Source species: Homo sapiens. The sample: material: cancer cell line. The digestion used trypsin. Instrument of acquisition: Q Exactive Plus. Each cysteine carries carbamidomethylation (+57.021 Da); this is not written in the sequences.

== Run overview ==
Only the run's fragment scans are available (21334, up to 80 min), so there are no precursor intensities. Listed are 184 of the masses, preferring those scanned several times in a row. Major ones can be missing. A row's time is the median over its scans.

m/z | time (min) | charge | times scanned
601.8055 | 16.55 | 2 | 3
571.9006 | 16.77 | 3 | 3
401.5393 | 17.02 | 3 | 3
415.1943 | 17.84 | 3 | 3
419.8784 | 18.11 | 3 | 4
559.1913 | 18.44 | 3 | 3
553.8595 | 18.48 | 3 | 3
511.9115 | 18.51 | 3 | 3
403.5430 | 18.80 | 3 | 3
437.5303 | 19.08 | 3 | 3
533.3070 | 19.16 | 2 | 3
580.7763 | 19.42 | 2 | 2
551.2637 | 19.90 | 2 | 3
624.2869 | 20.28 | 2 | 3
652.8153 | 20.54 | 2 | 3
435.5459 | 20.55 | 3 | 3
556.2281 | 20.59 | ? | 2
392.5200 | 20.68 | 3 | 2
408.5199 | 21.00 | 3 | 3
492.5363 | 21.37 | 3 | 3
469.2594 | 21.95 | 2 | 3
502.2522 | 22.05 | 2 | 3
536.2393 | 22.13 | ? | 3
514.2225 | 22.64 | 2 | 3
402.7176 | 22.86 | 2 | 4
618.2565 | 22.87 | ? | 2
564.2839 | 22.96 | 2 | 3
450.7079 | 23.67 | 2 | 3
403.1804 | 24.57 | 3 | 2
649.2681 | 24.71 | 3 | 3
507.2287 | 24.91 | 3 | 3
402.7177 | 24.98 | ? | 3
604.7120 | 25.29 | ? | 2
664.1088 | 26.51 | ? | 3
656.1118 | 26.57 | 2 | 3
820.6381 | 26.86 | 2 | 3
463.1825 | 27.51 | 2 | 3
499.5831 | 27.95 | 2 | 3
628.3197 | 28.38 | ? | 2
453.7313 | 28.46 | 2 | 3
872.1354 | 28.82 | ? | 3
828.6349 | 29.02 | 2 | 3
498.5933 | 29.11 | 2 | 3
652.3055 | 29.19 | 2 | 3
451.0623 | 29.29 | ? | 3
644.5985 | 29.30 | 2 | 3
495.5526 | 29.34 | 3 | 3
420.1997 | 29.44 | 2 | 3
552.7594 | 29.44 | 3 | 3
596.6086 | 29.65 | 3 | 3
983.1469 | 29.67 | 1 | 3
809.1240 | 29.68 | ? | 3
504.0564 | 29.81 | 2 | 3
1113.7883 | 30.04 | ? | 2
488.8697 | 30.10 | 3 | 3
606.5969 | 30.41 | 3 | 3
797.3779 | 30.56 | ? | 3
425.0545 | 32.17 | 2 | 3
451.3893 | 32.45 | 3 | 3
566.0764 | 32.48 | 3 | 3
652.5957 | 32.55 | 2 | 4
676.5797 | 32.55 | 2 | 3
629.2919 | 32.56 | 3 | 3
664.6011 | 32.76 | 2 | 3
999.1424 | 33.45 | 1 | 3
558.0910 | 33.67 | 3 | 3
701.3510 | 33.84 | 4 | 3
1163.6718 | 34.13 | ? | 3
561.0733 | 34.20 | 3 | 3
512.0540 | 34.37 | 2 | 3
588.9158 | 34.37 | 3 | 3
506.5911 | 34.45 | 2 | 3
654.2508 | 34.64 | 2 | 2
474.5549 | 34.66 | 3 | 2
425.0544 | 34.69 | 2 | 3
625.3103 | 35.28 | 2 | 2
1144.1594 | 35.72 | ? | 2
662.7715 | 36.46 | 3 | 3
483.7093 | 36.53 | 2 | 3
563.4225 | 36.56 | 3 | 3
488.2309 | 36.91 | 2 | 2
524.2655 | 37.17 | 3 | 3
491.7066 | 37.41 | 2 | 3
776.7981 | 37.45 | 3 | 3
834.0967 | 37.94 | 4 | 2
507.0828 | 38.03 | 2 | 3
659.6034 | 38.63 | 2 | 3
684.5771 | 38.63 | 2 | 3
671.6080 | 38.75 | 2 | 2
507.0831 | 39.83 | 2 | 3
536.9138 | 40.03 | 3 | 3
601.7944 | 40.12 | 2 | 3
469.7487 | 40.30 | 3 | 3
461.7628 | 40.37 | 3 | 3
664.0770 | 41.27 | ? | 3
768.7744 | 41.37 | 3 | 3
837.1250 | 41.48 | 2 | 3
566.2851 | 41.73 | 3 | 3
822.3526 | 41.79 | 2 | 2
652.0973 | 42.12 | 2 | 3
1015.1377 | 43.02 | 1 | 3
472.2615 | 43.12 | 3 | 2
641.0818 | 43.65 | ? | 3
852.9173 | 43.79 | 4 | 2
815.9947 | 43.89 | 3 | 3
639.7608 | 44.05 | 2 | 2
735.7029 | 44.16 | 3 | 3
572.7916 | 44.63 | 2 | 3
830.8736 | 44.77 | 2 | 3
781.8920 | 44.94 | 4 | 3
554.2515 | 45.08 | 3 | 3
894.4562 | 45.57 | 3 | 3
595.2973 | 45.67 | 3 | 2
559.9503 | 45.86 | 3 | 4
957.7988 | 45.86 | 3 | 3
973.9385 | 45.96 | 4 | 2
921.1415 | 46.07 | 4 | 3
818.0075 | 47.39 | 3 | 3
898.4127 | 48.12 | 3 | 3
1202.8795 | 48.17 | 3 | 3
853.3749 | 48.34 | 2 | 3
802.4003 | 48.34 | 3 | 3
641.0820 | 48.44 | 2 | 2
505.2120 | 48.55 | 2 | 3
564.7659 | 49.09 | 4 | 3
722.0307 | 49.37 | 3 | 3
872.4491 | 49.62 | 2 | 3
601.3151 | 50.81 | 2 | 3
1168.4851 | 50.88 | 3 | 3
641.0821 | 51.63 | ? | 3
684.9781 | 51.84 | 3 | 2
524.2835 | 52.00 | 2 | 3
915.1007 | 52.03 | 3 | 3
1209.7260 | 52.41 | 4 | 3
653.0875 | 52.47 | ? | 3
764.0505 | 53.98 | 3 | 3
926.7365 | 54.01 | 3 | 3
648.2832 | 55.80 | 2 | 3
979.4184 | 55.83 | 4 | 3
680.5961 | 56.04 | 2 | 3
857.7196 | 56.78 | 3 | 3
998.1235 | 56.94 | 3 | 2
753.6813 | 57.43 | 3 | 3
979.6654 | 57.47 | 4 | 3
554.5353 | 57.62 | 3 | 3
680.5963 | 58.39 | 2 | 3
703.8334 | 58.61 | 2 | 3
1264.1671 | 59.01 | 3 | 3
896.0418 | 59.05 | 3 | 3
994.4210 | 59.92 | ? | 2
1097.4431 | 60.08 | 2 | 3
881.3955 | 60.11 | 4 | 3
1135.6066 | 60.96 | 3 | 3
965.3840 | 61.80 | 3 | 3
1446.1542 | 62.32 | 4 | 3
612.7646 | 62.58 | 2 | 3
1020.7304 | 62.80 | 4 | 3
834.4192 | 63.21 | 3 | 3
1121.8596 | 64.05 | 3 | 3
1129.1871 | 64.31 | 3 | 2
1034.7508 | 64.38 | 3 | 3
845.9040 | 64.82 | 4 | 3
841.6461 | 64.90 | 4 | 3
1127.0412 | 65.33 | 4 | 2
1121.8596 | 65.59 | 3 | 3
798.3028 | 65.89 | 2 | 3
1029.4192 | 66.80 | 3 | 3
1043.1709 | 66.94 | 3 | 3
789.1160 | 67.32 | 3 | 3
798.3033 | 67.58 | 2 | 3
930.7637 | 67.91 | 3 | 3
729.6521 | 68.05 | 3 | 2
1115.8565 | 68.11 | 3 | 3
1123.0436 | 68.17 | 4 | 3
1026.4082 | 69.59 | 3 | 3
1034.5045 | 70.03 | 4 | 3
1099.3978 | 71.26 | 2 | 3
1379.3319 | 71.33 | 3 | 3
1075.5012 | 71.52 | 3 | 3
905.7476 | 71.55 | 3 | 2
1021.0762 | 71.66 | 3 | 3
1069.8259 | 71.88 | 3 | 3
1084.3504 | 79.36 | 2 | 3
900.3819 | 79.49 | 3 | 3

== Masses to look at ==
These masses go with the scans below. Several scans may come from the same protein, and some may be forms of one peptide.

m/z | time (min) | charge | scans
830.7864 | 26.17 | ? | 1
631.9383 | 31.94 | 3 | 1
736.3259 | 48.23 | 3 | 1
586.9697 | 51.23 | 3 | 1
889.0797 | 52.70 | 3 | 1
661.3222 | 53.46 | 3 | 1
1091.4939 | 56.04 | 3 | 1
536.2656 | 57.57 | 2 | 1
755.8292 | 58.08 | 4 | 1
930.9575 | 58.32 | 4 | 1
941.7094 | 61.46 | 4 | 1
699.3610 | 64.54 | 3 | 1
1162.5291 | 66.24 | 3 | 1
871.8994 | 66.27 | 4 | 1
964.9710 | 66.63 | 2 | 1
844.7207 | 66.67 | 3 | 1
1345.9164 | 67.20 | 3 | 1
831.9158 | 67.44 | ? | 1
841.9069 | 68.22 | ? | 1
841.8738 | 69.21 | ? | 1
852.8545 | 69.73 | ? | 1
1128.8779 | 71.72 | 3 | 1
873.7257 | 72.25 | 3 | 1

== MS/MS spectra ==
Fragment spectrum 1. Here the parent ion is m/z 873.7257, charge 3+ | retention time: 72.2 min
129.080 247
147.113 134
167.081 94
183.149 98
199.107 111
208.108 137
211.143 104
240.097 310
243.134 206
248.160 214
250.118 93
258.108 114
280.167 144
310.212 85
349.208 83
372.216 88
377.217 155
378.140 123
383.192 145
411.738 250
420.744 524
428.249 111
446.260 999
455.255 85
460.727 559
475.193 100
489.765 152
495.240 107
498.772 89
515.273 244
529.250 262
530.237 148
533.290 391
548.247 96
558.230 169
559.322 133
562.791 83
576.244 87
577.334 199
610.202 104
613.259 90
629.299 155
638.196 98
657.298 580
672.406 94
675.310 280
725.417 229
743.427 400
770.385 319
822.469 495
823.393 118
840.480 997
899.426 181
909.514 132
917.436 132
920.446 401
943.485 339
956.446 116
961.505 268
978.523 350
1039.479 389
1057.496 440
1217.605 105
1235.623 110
Peaks accounted for:
y1 147.11
y2 248.16
y3 349.21
y4 446.26
y5 613.26
y7 823.39
y8 920.45
y8++ 460.73
b2 199.11
b5 576.24
b6 675.31
b8 917.44
y4-H2O 428.25
y7-H3PO4 725.42
y8-H3PO4 822.47
y8-H3PO4++ 411.74
y9-H3PO4++ 455.26
y9-H2O++ 495.24
y10-H3PO4++ 498.77
b5-H2O 558.23
b6-H3PO4 577.33
b6-H2O 657.30
b7-H2O 770.39
b8-H2O 899.43
b9-H2O 956.45
b10-H3PO4 1057.50
a5 548.25
internal PL-CO 183.15
internal PL 211.14
internal EQ-H2O 240.10
internal LE 243.13
internal EQ 258.11
internal PLV 310.21
internal S[Phospho]PL 378.14
internal PS[Phospho]PL 475.19
Candidate: TPS[Phospho]PLVLEGT[Phospho]IEQSSPPLS[Phospho]PTTK
Probability correct: 0.30
Competing matches: TPS[Phospho]PLVLEGTIEQS[Phospho]SPPLS[Phospho]PTTK [0.30]; T[Phospho]PS[Phospho]PLVLEGTIEQSSPPLS[Phospho]PTTK [0.10]; TPS[Phospho]PLVLEGTIEQSS[Phospho]PPLS[Phospho]PTTK [0.10]
Too few site-determining ions to place the modification firmly.
Source protein: Lymphocyte-specific protein 1 (LSP1, P33241)

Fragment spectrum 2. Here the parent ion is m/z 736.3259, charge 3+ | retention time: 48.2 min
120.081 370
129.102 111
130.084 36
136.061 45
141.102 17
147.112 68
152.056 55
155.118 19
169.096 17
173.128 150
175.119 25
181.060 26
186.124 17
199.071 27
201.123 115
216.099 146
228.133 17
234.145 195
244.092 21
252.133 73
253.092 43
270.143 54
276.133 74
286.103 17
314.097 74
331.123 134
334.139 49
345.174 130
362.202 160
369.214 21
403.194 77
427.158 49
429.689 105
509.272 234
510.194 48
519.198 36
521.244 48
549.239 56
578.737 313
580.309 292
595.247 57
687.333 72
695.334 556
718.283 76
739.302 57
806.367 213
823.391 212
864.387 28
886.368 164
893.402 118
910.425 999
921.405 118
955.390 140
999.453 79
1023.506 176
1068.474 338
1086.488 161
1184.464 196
Peaks accounted for:
y1 147.11
y2 234.15
y3 362.20
y4 509.27
y5 580.31
y6 695.33
y7 823.39
y8 910.43
y9 1023.51
b2 201.12
b10++ 519.20
b11 1184.46
y1-H2O 129.10
y1-NH3 130.08
y3-NH3 345.17
y7-NH3 806.37
y7-H2O++ 403.19
y8-NH3 893.40
b3-H3PO4 270.14
b4-H3PO4 369.21
b10-H2O++ 510.19
b11-H3PO4 1086.49
a2 173.13
internal SQ 216.10
internal QD 244.09
internal HD 253.09
internal FQ 276.13
internal SQD 331.12
internal DAF 334.14
internal SSHD 427.16
immonium F 120.08
Candidate: LSS[Phospho]VSSHDSGFISQDAFQSK
Probability correct: 0.45
Competing matches: LSSVSSHDS[Phospho]GFISQDAFQSK [0.20]; LSSVS[Phospho]SHDSGFISQDAFQSK [0.15]; LSSVSS[Phospho]HDSGFISQDAFQSK [0.15]
Too few site-determining ions to place the modification firmly.
Source protein: Protein MTSS 1 (MTSS1, O43312)

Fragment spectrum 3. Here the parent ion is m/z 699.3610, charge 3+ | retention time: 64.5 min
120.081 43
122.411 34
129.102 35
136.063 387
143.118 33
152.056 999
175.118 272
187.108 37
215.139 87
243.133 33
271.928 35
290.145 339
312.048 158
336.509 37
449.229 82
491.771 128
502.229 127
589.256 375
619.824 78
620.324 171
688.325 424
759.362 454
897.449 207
Peaks accounted for:
y1 175.12
y2 290.15
y4 502.23
y5 589.26
y6 688.33
y7 759.36
b2 243.13
b8 897.45
b8++ 449.23
b11++ 619.82
a2 215.14
internal VS 187.11
Candidate: LELGHLSM[Oxidation]LLDVAVSPDDR
Probability correct: 0.99
Source protein: tRNA (guanine-N(7)-)-methyltransferase non-catalytic subunit WDR4 (WDR4, P57081)

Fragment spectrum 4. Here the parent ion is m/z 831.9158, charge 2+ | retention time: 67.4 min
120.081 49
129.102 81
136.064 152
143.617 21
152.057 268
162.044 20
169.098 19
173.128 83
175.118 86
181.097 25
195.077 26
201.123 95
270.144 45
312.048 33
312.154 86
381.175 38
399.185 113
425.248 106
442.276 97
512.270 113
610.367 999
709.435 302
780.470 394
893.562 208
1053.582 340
Peaks accounted for:
y1 175.12
y4 442.28
y6 610.37
y7 709.44
y8 780.47
y9 893.56
y10 1053.58
b2 201.12
y4-NH3 425.25
b3-H3PO4 270.14
b4-H3PO4 399.19
b5-H3PO4 512.27
a2 173.13
internal PA 169.10
Candidate: SLS[Phospho]ELCLAVPAPGIR
Probability correct: 0.95
Source protein: Pleckstrin homology domain-containing family G member 5 (PLEKHG5, O94827)

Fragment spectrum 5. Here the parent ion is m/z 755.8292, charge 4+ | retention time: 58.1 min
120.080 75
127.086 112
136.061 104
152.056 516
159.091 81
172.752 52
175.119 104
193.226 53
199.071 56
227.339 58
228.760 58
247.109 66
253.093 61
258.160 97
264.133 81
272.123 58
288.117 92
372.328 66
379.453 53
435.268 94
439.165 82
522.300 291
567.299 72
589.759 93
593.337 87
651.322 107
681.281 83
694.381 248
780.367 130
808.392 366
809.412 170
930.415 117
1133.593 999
Peaks accounted for:
y1 175.12
y3 435.27
y4 522.30
y5 593.34
y6 694.38
y7 809.41
y10 1133.59
y10++ 567.30
y14++ 808.39
y16++ 930.42
b5 651.32
b6 780.37
b10-H3PO4++ 589.76
a2 258.16
internal DH 253.09
internal DTA 288.12
immonium F 120.08
immonium W 159.09
Candidate: VWDHIEVS[Phospho]DDEDETHPNIDTASLFR
Probability correct: 0.98
Source protein: Hsp90 co-chaperone Cdc37 (CDC37, Q16543)

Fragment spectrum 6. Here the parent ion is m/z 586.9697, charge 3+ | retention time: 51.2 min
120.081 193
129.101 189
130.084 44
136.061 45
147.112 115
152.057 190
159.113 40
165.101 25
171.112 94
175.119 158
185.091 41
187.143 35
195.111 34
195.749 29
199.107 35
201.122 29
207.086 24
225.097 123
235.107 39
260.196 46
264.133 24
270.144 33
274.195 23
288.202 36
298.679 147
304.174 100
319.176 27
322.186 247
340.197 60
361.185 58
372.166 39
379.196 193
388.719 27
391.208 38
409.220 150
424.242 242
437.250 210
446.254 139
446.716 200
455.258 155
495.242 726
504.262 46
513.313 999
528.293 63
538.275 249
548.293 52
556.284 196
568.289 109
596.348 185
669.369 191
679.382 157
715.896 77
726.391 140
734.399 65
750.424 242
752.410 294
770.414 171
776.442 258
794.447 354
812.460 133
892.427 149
Peaks accounted for:
y1 175.12
y2 288.20
y4 513.31
y7 892.43
y7++ 446.72
y8++ 495.24
b3 322.19
b4 409.22
b5 556.28
b6 669.37
b7 770.41
y5-H3PO4 596.35
y5-H3PO4++ 298.68
y7-H3PO4 794.45
y8-H3PO4++ 446.25
b3-H2O 304.17
b4-H2O 391.21
b5-H2O 538.28
b7-H2O 752.41
a5 528.29
internal TP-CO 171.11
internal PP 195.11
internal TP 199.11
internal HS-H2O 207.09
internal HS 225.10
internal SF 235.11
internal HSF 372.17
immonium F 120.08
Candidate: ALHSFITPPTT[Phospho]PQLR
Probability correct: 0.98
Source protein: Kinase suppressor of Ras 1 (KSR1, Q8IVT5)

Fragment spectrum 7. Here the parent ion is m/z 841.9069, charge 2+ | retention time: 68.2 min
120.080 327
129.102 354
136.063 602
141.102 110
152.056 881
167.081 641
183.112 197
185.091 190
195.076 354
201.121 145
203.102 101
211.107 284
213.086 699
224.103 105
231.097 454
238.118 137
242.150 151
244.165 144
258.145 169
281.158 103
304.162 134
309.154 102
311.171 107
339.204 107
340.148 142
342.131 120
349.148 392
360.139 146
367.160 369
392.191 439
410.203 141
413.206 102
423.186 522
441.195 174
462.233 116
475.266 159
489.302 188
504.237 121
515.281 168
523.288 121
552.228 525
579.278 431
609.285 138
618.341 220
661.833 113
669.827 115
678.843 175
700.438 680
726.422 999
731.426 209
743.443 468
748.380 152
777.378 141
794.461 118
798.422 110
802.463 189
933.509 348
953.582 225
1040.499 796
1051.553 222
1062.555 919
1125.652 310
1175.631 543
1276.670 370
Peaks accounted for:
y4 489.30
y5 618.34
y6 731.43
y7 802.46
y8 933.51
y9 1062.56
y10 1175.63
y11 1276.67
y1-H2O 129.10
y2-NH3 258.15
b3-H3PO4 238.12
b4-H3PO4 309.15
b5-H3PO4 410.20
b6-H3PO4 523.29
Candidate: AS[Phospho]PATIEMAIETLQK
Probability correct: 0.99
Source protein: Transcription factor RFX3 (RFX3, P48380)

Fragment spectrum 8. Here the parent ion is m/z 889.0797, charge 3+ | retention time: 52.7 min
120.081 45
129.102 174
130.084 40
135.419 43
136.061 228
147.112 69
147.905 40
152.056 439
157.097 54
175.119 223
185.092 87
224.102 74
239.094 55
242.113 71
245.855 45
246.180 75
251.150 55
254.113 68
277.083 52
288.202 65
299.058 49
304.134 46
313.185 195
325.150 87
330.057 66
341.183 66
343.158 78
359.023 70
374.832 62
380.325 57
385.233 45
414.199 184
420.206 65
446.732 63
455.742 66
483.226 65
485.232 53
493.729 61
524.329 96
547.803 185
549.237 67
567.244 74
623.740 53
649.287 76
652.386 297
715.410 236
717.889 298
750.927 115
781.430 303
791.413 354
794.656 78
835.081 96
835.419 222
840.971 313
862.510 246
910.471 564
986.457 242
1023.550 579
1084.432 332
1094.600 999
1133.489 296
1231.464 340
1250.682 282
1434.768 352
Peaks accounted for:
y1 175.12
y2 288.20
y4 524.33
y6 652.39
y7 781.43
y8 910.47
y8++ 455.74
y9 1023.55
y10 1094.60
y10++ 547.80
y12 1250.68
y14 1434.77
y14++ 717.89
y15++ 791.41
b9 1084.43
b10 1231.46
y8-H2O++ 446.73
b4-H3PO4 483.23
b9-H3PO4 986.46
b9-H3PO4++ 493.73
b10-H3PO4 1133.49
b10-H3PO4++ 567.24
internal GV-CO 129.10
internal GV 157.10
internal PS 185.09
internal PSG-H2O 224.10
internal PSG 242.11
internal EM[Oxidation] 277.08
internal PSGV 341.18
Candidate: RQES[Phospho]SSSLEM[Oxidation]PSGVALEEGAHVLR
Probability correct: 0.35
Competing matches: RQESS[Phospho]SSLEM[Oxidation]PSGVALEEGAHVLR [0.25]; RQESSS[Phospho]SLEM[Oxidation]PSGVALEEGAHVLR [0.20]; RQESSSS[Phospho]LEM[Oxidation]PSGVALEEGAHVLR [0.15]
Too few site-determining ions to place the modification firmly.
Source protein: Trafficking protein particle complex subunit 10 (TRAPPC10, P48553)

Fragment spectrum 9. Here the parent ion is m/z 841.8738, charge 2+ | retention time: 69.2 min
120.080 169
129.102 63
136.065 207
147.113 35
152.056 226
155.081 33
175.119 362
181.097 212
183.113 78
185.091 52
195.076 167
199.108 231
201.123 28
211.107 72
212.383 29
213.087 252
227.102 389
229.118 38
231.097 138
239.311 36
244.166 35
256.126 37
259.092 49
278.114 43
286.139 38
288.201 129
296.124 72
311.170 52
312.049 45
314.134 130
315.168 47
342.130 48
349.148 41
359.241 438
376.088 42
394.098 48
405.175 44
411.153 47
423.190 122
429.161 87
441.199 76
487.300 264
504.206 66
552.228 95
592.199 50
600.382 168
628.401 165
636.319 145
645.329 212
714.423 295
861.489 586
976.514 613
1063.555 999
Peaks accounted for:
y1 175.12
y2 288.20
y3 359.24
y4 487.30
y5 600.38
y6 714.42
y7 861.49
y8 976.51
y9 1063.56
y11++ 645.33
b2 213.09
b3 394.10
y11-H2O++ 636.32
b2-H2O 195.08
b3-H3PO4 296.12
b3-H2O 376.09
a2 185.09
internal PE-CO 199.11
internal PE 227.10
internal PES 314.13
internal PESD 429.16
immonium F 120.08
Candidate: [Gln->pyro-Glu]-QTT[Phospho]PESDFNLQALR
Probability correct: 0.95
Source protein: HAUS augmin-like complex subunit 6 (HAUS6, Q7Z4H7)

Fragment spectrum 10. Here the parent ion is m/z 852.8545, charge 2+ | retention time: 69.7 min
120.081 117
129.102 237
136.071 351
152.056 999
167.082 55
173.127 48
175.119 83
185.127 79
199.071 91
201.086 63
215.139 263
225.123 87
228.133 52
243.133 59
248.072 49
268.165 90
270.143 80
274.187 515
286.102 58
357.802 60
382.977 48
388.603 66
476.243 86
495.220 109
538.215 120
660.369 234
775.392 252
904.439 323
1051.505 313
Peaks accounted for:
y1 175.12
y2 274.19
y4 476.24
y6 660.37
y7 775.39
y8 904.44
y9 1051.51
b2 243.13
b2-H2O 225.12
a2 215.14
internal LA 185.13
immonium F 120.08
Candidate: ELDS[Phospho]EFEDLASDVR
Probability correct: 0.99
Source protein: PDZ domain-containing protein 8 (PDZD8, Q8NEN9)

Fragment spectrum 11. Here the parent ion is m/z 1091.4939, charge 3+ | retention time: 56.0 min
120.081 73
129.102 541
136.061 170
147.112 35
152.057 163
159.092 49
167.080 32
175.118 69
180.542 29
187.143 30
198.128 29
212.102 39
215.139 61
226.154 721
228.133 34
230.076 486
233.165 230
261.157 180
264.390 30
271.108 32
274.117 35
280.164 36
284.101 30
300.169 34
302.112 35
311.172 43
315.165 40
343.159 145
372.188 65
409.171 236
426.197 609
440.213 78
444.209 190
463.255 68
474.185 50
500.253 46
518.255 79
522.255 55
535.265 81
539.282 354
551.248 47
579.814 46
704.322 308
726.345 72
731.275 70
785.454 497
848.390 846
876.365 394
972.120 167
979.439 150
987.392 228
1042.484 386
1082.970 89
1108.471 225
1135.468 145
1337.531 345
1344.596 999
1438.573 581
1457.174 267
Peaks accounted for:
y1 175.12
y4 535.27
y7 848.39
y8 979.44
y9 1108.47
b2 261.16
b8++ 463.26
b25-H3PO4++ 1457.17
a2 233.17
immonium F 120.08
Candidate: IFPKPNLDITEEIKEDS[Phospho]DEMPSECISR
Probability correct: 0.85
Source protein: RNA-binding region-containing protein 3 (RNPC3, Q96LT9)

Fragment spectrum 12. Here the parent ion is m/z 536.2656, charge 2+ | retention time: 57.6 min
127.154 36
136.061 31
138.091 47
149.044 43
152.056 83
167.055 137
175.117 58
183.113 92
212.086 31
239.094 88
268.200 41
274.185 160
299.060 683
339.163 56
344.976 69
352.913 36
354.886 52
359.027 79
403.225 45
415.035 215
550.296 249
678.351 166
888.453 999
Peaks accounted for:
y1 175.12
y2 274.19
y3 403.23
y4 550.30
y5 678.35
b2-H3PO4 183.11
Candidate: LS[Phospho]IQFEVR
Probability correct: 0.99
Source protein: PAS domain-containing serine/threonine-protein kinase (PASK, Q96RG2)

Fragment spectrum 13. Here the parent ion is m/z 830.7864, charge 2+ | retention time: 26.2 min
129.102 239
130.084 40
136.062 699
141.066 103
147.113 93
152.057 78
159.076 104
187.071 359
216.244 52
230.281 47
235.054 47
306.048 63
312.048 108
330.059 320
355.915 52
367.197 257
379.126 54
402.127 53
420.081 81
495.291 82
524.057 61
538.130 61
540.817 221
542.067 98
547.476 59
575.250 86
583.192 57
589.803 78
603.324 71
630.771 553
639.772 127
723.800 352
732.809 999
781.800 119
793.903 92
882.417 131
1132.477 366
Peaks accounted for:
y1 147.11
y3 367.20
y4 495.29
y7 882.42
b2 187.07
y1-H2O 129.10
a2 159.08
prec-H3PO4++ 781.80
Candidate: GEES[Phospho]S[Phospho]EEEEKGYK
Probability correct: 0.90
Source protein: HIRA-interacting protein 3 (HIRIP3, Q9BW71)

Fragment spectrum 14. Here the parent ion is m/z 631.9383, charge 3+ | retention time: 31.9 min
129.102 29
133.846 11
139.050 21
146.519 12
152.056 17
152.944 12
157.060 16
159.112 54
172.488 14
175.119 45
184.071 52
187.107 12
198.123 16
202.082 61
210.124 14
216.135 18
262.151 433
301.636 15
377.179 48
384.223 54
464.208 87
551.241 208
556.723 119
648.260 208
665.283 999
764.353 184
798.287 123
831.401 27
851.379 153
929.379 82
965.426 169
Peaks accounted for:
y1 175.12
y2 262.15
y3 377.18
y4 464.21
y5 551.24
y6 665.28
y7 764.35
y8 851.38
y9 965.43
b2 216.14
b8 929.38
y6-NH3 648.26
b2-H2O 198.12
b4-H3PO4 384.22
b7-H2O 798.29
b8-H3PO4 831.40
b10-H2O++ 556.72
internal SV-CO 159.11
internal NS-H2O 184.07
internal SV 187.11
internal NS 202.08
Candidate: KSS[Phospho]VCSSLNSVNSSDSR
Probability correct: 0.65
Competing matches: KS[Phospho]SVCSSLNSVNSSDSR [0.15]; KSSVCS[Phospho]SLNSVNSSDSR [0.15]
Too few site-determining ions to place the modification firmly.
Source protein: Protein MTSS 1 (MTSS1, O43312)

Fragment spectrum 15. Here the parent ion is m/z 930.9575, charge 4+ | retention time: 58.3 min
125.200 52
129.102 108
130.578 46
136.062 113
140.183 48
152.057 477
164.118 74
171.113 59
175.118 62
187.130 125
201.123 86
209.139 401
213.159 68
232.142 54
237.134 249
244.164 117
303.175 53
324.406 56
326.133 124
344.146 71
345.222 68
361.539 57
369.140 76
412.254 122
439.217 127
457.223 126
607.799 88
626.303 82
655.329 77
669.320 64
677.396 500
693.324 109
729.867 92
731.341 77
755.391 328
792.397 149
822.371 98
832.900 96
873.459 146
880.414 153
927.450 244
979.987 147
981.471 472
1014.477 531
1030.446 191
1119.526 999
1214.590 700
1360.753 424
Peaks accounted for:
y1 175.12
y2 232.14
y3 345.22
y6 755.39
y8 927.45
y9 1014.48
y11 1214.59
y11++ 607.80
b2 237.13
b7 693.32
b8 792.40
b17++ 832.90
b20+++ 655.33
b15-NH3++ 731.34
a2 209.14
Candidate: HVGDLGNVTADKDGVADVSIEDSVISLSGDHCIIGR
Probability correct: 0.90
Source protein: Superoxide dismutase [Cu-Zn] (SOD1, P00441)

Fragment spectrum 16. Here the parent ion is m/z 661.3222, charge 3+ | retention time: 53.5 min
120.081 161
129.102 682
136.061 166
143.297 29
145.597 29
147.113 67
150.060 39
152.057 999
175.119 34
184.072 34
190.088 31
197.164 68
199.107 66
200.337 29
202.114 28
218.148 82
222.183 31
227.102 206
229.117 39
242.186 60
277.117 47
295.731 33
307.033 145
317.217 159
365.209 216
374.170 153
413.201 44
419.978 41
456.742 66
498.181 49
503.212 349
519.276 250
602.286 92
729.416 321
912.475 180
Peaks accounted for:
y1 147.11
y2 218.15
y3 317.22
y5 519.28
y7 729.42
y7++ 365.21
b2 242.19
y1-H2O 129.10
y9-H3PO4 912.48
y9-H3PO4++ 456.74
internal PEF 374.17
internal PLSD 413.20
internal PEFE 503.21
immonium F 120.08
Candidate: KIPEFEVENS[Phospho]PLSDVAK
Probability correct: 0.90
Source protein: HAUS augmin-like complex subunit 6 (HAUS6, Q7Z4H7)

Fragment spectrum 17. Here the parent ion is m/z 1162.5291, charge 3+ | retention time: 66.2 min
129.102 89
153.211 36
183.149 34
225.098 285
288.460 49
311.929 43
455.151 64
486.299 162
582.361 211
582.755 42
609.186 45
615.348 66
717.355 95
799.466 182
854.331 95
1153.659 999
Peaks accounted for:
y4 486.30
y5 615.35
y7 799.47
y11 1153.66
b2 225.10
b4 455.15
b8 854.33
b6-NH3 609.19
Candidate: SHDDGNIDLES[Phospho]DSFLKFDSEPSAVALELPTR via the M+1 peak
Probability correct: 0.20
Competing matches: SHDDGNIDLESDS[Phospho]FLKFDSEPSAVALELPTR via the M+1 peak [0.20]; SHDDGNIDLESDSFLKFDS[Phospho]EPSAVALELPTR via the M+1 peak [0.20]
Too few site-determining ions to place the modification firmly.
Source protein: Protein SON (SON, P18583), if the peptide is right

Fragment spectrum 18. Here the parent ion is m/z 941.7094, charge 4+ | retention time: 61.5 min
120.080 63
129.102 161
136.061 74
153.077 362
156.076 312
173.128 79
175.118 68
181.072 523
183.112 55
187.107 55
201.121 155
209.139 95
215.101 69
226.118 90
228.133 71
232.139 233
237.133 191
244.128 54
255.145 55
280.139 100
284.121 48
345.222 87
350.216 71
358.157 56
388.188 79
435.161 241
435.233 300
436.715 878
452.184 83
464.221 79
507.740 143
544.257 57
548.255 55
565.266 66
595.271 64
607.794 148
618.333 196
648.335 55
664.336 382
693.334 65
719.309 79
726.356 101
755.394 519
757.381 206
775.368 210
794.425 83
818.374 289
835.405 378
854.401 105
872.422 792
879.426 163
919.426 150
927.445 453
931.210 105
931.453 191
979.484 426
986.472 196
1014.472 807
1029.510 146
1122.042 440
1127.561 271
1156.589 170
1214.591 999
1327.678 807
Relative to scan 15, the neutral mass is about 43.01 Da heavier. The peaks in common include scan 15's y1, y2, y3, y6, y8, y9, y11 and y11++. Moved by the same mass, divided by the ion's charge: scan 15's b2 to 280.14, b8 to 835.41, b17++ to 854.40.
Peaks accounted for:
y1 175.12
y2 232.14
y3 345.22
y5 618.33
y6 755.39
y8 927.45
y8++ 464.22
y9 1014.47
y9++ 507.74
y10 1127.56
y11 1214.59
y11++ 607.79
y12 1327.68
y12++ 664.34
y14++ 757.38
y16++ 879.43
y18++ 979.48
y21++ 1122.04
b1 181.07
b2 280.14
b4 452.18
b5 565.27
b8 835.41
b17++ 854.40
b7-NH3 719.31
b8-NH3 818.37
b9-NH3 919.43
a1 153.08
internal VT-CO 173.13
internal VT-H2O 183.11
internal VS 187.11
internal VT 201.12
internal DV 215.10
internal GVA 228.13
internal DK 244.13
internal IED 358.16
Candidate: [Carbamyl]-HVGDLGNVTADKDGVADVSIEDSVISLSGDHCIIGR
Probability correct: 0.85
Source protein: Superoxide dismutase [Cu-Zn] (SOD1, P00441)

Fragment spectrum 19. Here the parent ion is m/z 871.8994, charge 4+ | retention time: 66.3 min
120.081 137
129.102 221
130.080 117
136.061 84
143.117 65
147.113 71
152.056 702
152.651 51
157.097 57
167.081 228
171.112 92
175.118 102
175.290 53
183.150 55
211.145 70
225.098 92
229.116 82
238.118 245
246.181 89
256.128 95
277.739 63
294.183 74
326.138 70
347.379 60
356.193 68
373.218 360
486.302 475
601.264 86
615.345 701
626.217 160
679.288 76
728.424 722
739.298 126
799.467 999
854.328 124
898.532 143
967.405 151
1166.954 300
Peaks accounted for:
y1 175.12
y3 373.22
y4 486.30
y5 615.35
y6 728.42
y7 799.47
y8 898.53
b2 225.10
b6 626.22
b7 739.30
b8 854.33
b9 967.41
y3-NH3 356.19
internal AV-CO 143.12
internal AV 171.11
internal LP-CO 183.15
internal LP 211.15
internal ID 229.12
internal PSA-H2O 238.12
internal PSA 256.13
immonium F 120.08
Candidate: SHDDGNIDLESDSFLKFDS[Phospho]EPSAVALELPTR
Probability correct: 0.30
Competing matches: SHDDGNIDLESDSFLKFDSEPS[Phospho]AVALELPTR [0.25]; SHDDGNIDLESDS[Phospho]FLKFDSEPSAVALELPTR [0.15]; SHDDGNIDLES[Phospho]DSFLKFDSEPSAVALELPTR [0.15]
Too few site-determining ions to place the modification firmly.
Source protein: Protein SON (SON, P18583)

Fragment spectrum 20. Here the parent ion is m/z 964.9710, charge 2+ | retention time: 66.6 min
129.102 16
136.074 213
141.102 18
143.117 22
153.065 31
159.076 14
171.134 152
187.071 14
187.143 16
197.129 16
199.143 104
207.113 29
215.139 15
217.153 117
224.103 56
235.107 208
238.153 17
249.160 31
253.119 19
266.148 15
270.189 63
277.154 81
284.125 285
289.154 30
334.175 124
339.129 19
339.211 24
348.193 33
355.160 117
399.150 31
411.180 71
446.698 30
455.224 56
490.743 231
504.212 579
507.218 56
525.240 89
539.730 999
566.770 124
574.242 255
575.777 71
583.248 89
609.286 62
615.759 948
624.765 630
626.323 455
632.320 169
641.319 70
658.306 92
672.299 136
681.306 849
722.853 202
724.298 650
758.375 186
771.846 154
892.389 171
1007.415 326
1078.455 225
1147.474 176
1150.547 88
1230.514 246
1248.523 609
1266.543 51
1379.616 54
Peaks accounted for:
y2 217.15
b2 270.19
b6 724.30
b8 892.39
b9 1007.42
b9++ 504.21
b10 1078.46
b10++ 539.73
b11++ 583.25
b12 1266.54
b13 1379.62
b14++ 771.85
y2-H2O 199.14
b3-H3PO4 339.21
b6-H3PO4 626.32
b9-H3PO4++ 455.22
b10-H3PO4++ 490.74
b11-H2O 1147.47
b11-H2O++ 574.24
b12-H2O 1248.52
b12-H2O++ 624.77
b13-H3PO4++ 641.32
b13-H2O++ 681.31
b14-H3PO4++ 722.85
b15-H3PO4++ 758.38
internal AS 159.08
internal AD 187.07
internal TI-CO 187.14
internal TI-H2O 197.13
internal YA-CO 207.11
internal TI 215.14
internal YA 235.11
internal IY-CO 249.16
internal IY 277.15
internal ADP 284.13
internal YAV 334.18
internal IYA 348.19
internal ADPA 355.16
internal DPAD 399.15
immonium Y 136.07
Candidate: RLS[Phospho]TADPADASTIYAVVV
Probability correct: 0.70
Competing matches: RLST[Phospho]ADPADASTIYAVVV [0.25]
Too few site-determining ions to place the modification firmly.
Source protein: Megakaryocyte and platelet inhibitory receptor G6b (MPIG6B, O95866)

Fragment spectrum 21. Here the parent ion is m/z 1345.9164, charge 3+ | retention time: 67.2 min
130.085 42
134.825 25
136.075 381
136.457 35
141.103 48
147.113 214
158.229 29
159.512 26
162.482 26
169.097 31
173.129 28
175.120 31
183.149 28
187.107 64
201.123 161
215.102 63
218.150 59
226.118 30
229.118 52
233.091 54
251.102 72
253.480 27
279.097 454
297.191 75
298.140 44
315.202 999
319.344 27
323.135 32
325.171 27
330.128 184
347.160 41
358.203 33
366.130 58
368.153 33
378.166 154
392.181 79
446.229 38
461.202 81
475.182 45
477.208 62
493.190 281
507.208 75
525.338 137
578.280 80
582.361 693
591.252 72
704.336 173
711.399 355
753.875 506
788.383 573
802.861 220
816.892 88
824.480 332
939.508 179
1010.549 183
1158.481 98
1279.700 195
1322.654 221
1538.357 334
Peaks accounted for:
y1 147.11
y2 218.15
y3 315.20
y5 525.34
y6 582.36
y7 711.40
y8 824.48
y9 939.51
y10 1010.55
y16++ 802.86
b2 279.10
b3 378.17
b4 493.19
y1-NH3 130.09
y2-NH3 201.12
y3-H2O 297.19
y14-H3PO4 1322.65
y16-H3PO4++ 753.88
b4-H2O 475.18
b7-H3PO4 788.38
a2 251.10
internal PA-CO 141.10
internal PA 169.10
internal DV-CO 187.11
internal DV 215.10
internal DL 229.12
internal DVD 330.13
internal TEH 368.15
immonium Y 136.08
Candidate: YDVDLS[Phospho]LTTQDTEHDMVISTSPSGGS[Phospho]EADIEGPLPAK
Probability correct: 0.20
Competing matches: YDVDLSLTTQDTEHDMVISTS[Phospho]PSGGS[Phospho]EADIEGPLPAK [0.15]; YDVDLSLTTQDTEHDMVIS[Phospho]TSPSGGS[Phospho]EADIEGPLPAK [0.10]; YDVDLSLTT[Phospho]QDTEHDMVISTSPSGGS[Phospho]EADIEGPLPAK [0.05]
Too few site-determining ions to place the modification firmly.
Source protein: Protein SON (SON, P18583), if the peptide is right

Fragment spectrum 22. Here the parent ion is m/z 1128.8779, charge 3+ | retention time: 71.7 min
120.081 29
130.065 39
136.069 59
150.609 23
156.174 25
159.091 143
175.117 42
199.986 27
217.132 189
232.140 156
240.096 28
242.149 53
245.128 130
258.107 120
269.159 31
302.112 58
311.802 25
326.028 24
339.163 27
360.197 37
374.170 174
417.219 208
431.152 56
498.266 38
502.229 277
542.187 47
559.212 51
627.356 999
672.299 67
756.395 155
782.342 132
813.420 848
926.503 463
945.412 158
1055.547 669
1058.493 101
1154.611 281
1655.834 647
Peaks accounted for:
y1 175.12
y2 232.14
y3 360.20
y4 417.22
y6 627.36
y7 756.40
y8 813.42
y9 926.50
y10 1055.55
y11 1154.61
y15 1655.83
b7 782.34
b8 945.41
b9 1058.49
b3-H3PO4 269.16
b5-H3PO4 498.27
internal PF-CO 217.13
internal QE-H2O 240.10
internal LQ 242.15
internal PF 245.13
internal QE 258.11
internal WD 302.11
internal PFE 374.17
internal EWD 431.15
internal PFEQ 502.23
internal QEWD 559.21
immonium F 120.08
immonium W 159.09
Candidate: KAS[Phospho]QTSVYLQEWDIPFEQVELGEPIGQGR
Probability correct: 0.45
Competing matches: KASQT[Phospho]SVYLQEWDIPFEQVELGEPIGQGR [0.25]; KASQTS[Phospho]VYLQEWDIPFEQVELGEPIGQGR [0.25]
Too few site-determining ions to place the modification firmly.
Source protein: Kinase suppressor of Ras 1 (KSR1, Q8IVT5)

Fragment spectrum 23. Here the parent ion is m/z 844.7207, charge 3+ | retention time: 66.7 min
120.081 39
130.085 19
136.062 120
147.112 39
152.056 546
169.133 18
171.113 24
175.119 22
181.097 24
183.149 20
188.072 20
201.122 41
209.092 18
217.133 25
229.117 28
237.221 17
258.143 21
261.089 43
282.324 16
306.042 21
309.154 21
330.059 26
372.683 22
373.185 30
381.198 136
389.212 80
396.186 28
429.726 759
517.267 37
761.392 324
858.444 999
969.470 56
Peaks accounted for:
y1 147.11
y3 389.21
y4 517.27
y6 761.39
y6++ 381.20
y7 858.44
y7++ 429.73
b2 171.11
b3 258.14
y1-NH3 130.09
y6-NH3++ 372.68
y8-H2O 969.47
internal DI-CO 201.12
internal DI 229.12
internal ME 261.09
internal PFQ 373.19
immonium F 120.08
Candidate: LGSSDILNYS[Phospho]GNLMEPPFQNQK
Probability correct: 0.35
Competing matches: LGSS[Phospho]DILNYSGNLMEPPFQNQK [0.30]; LGS[Phospho]SDILNYSGNLMEPPFQNQK [0.15]; LGSSDILNY[Phospho]SGNLMEPPFQNQK [0.10]
Too few site-determining ions to place the modification firmly.
Source protein: Thioredoxin domain-containing protein 9 (TXNDC9, O14530)

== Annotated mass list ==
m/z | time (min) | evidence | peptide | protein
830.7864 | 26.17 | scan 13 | GEES[Phospho]S[Phospho]EEEEKGYK | HIRIP3
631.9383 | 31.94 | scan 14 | KSS[Phospho]VCSSLNSVNSSDSR (site uncertain) | MTSS1
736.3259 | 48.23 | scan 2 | LSS[Phospho]VSSHDSGFISQDAFQSK (site uncertain) | MTSS1
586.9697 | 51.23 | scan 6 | ALHSFITPPTT[Phospho]PQLR | KSR1
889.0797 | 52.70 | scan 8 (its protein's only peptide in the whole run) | RQES[Phospho]SSSLEM[Oxidation]PSGVALEEGAHVLR (site uncertain) | TRAPPC10 (rests on one peptide)
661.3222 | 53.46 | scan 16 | KIPEFEVENS[Phospho]PLSDVAK | HAUS6
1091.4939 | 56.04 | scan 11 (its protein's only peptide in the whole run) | IFPKPNLDITEEIKEDS[Phospho]DEMPSECISR | RNPC3 (rests on one peptide)
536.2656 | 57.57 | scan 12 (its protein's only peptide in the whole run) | LS[Phospho]IQFEVR | PASK (rests on one peptide)
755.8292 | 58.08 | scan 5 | VWDHIEVS[Phospho]DDEDETHPNIDTASLFR | CDC37
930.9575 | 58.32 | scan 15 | HVGDLGNVTADKDGVADVSIEDSVISLSGDHCIIGR | SOD1
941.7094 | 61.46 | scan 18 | [Carbamyl]-HVGDLGNVTADKDGVADVSIEDSVISLSGDHCIIGR | SOD1
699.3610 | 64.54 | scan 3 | LELGHLSM[Oxidation]LLDVAVSPDDR | WDR4
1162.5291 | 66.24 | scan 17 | SHDDGNIDLES[Phospho]DSFLKFDSEPSAVALELPTR via the M+1 peak (only a guess) | SON, if the peptide is right
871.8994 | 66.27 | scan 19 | SHDDGNIDLESDSFLKFDS[Phospho]EPSAVALELPTR (site uncertain) | SON
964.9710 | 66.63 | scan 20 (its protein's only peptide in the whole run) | RLS[Phospho]TADPADASTIYAVVV (site uncertain) | MPIG6B (rests on one peptide)
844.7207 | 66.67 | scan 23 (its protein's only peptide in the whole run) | LGSSDILNYS[Phospho]GNLMEPPFQNQK (site uncertain) | TXNDC9 (rests on one peptide)
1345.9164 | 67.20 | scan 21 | YDVDLS[Phospho]LTTQDTEHDMVISTSPSGGS[Phospho]EADIEGPLPAK (only a guess) | SON, if the peptide is right
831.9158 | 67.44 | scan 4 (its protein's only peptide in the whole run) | SLS[Phospho]ELCLAVPAPGIR | PLEKHG5 (rests on one peptide)
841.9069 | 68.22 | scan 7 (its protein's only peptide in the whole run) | AS[Phospho]PATIEMAIETLQK | RFX3 (rests on one peptide)
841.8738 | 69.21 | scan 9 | [Gln->pyro-Glu]-QTT[Phospho]PESDFNLQALR | HAUS6
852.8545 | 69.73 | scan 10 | ELDS[Phospho]EFEDLASDVR | PDZD8
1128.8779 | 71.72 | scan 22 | KAS[Phospho]QTSVYLQEWDIPFEQVELGEPIGQGR (site uncertain) | KSR1
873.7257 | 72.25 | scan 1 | TPS[Phospho]PLVLEGT[Phospho]IEQSSPPLS[Phospho]PTTK (site uncertain) | LSP1

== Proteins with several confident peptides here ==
- Scans 2 and 14: 2 peptides of Protein MTSS 1 (MTSS1, O43312). These scans cover residues 270-286 and 314-333 of its 755 residues.
- Scans 6 and 22: 2 peptides of Kinase suppressor of Ras 1 (KSR1, Q8IVT5). These scans cover residues 264-278 and 595-623 of its 923 residues.
- Scans 9 and 16: 2 peptides of HAUS augmin-like complex subunit 6 (HAUS6, Q7Z4H7). These scans cover residues 498-514 and 821-834 of its 955 residues.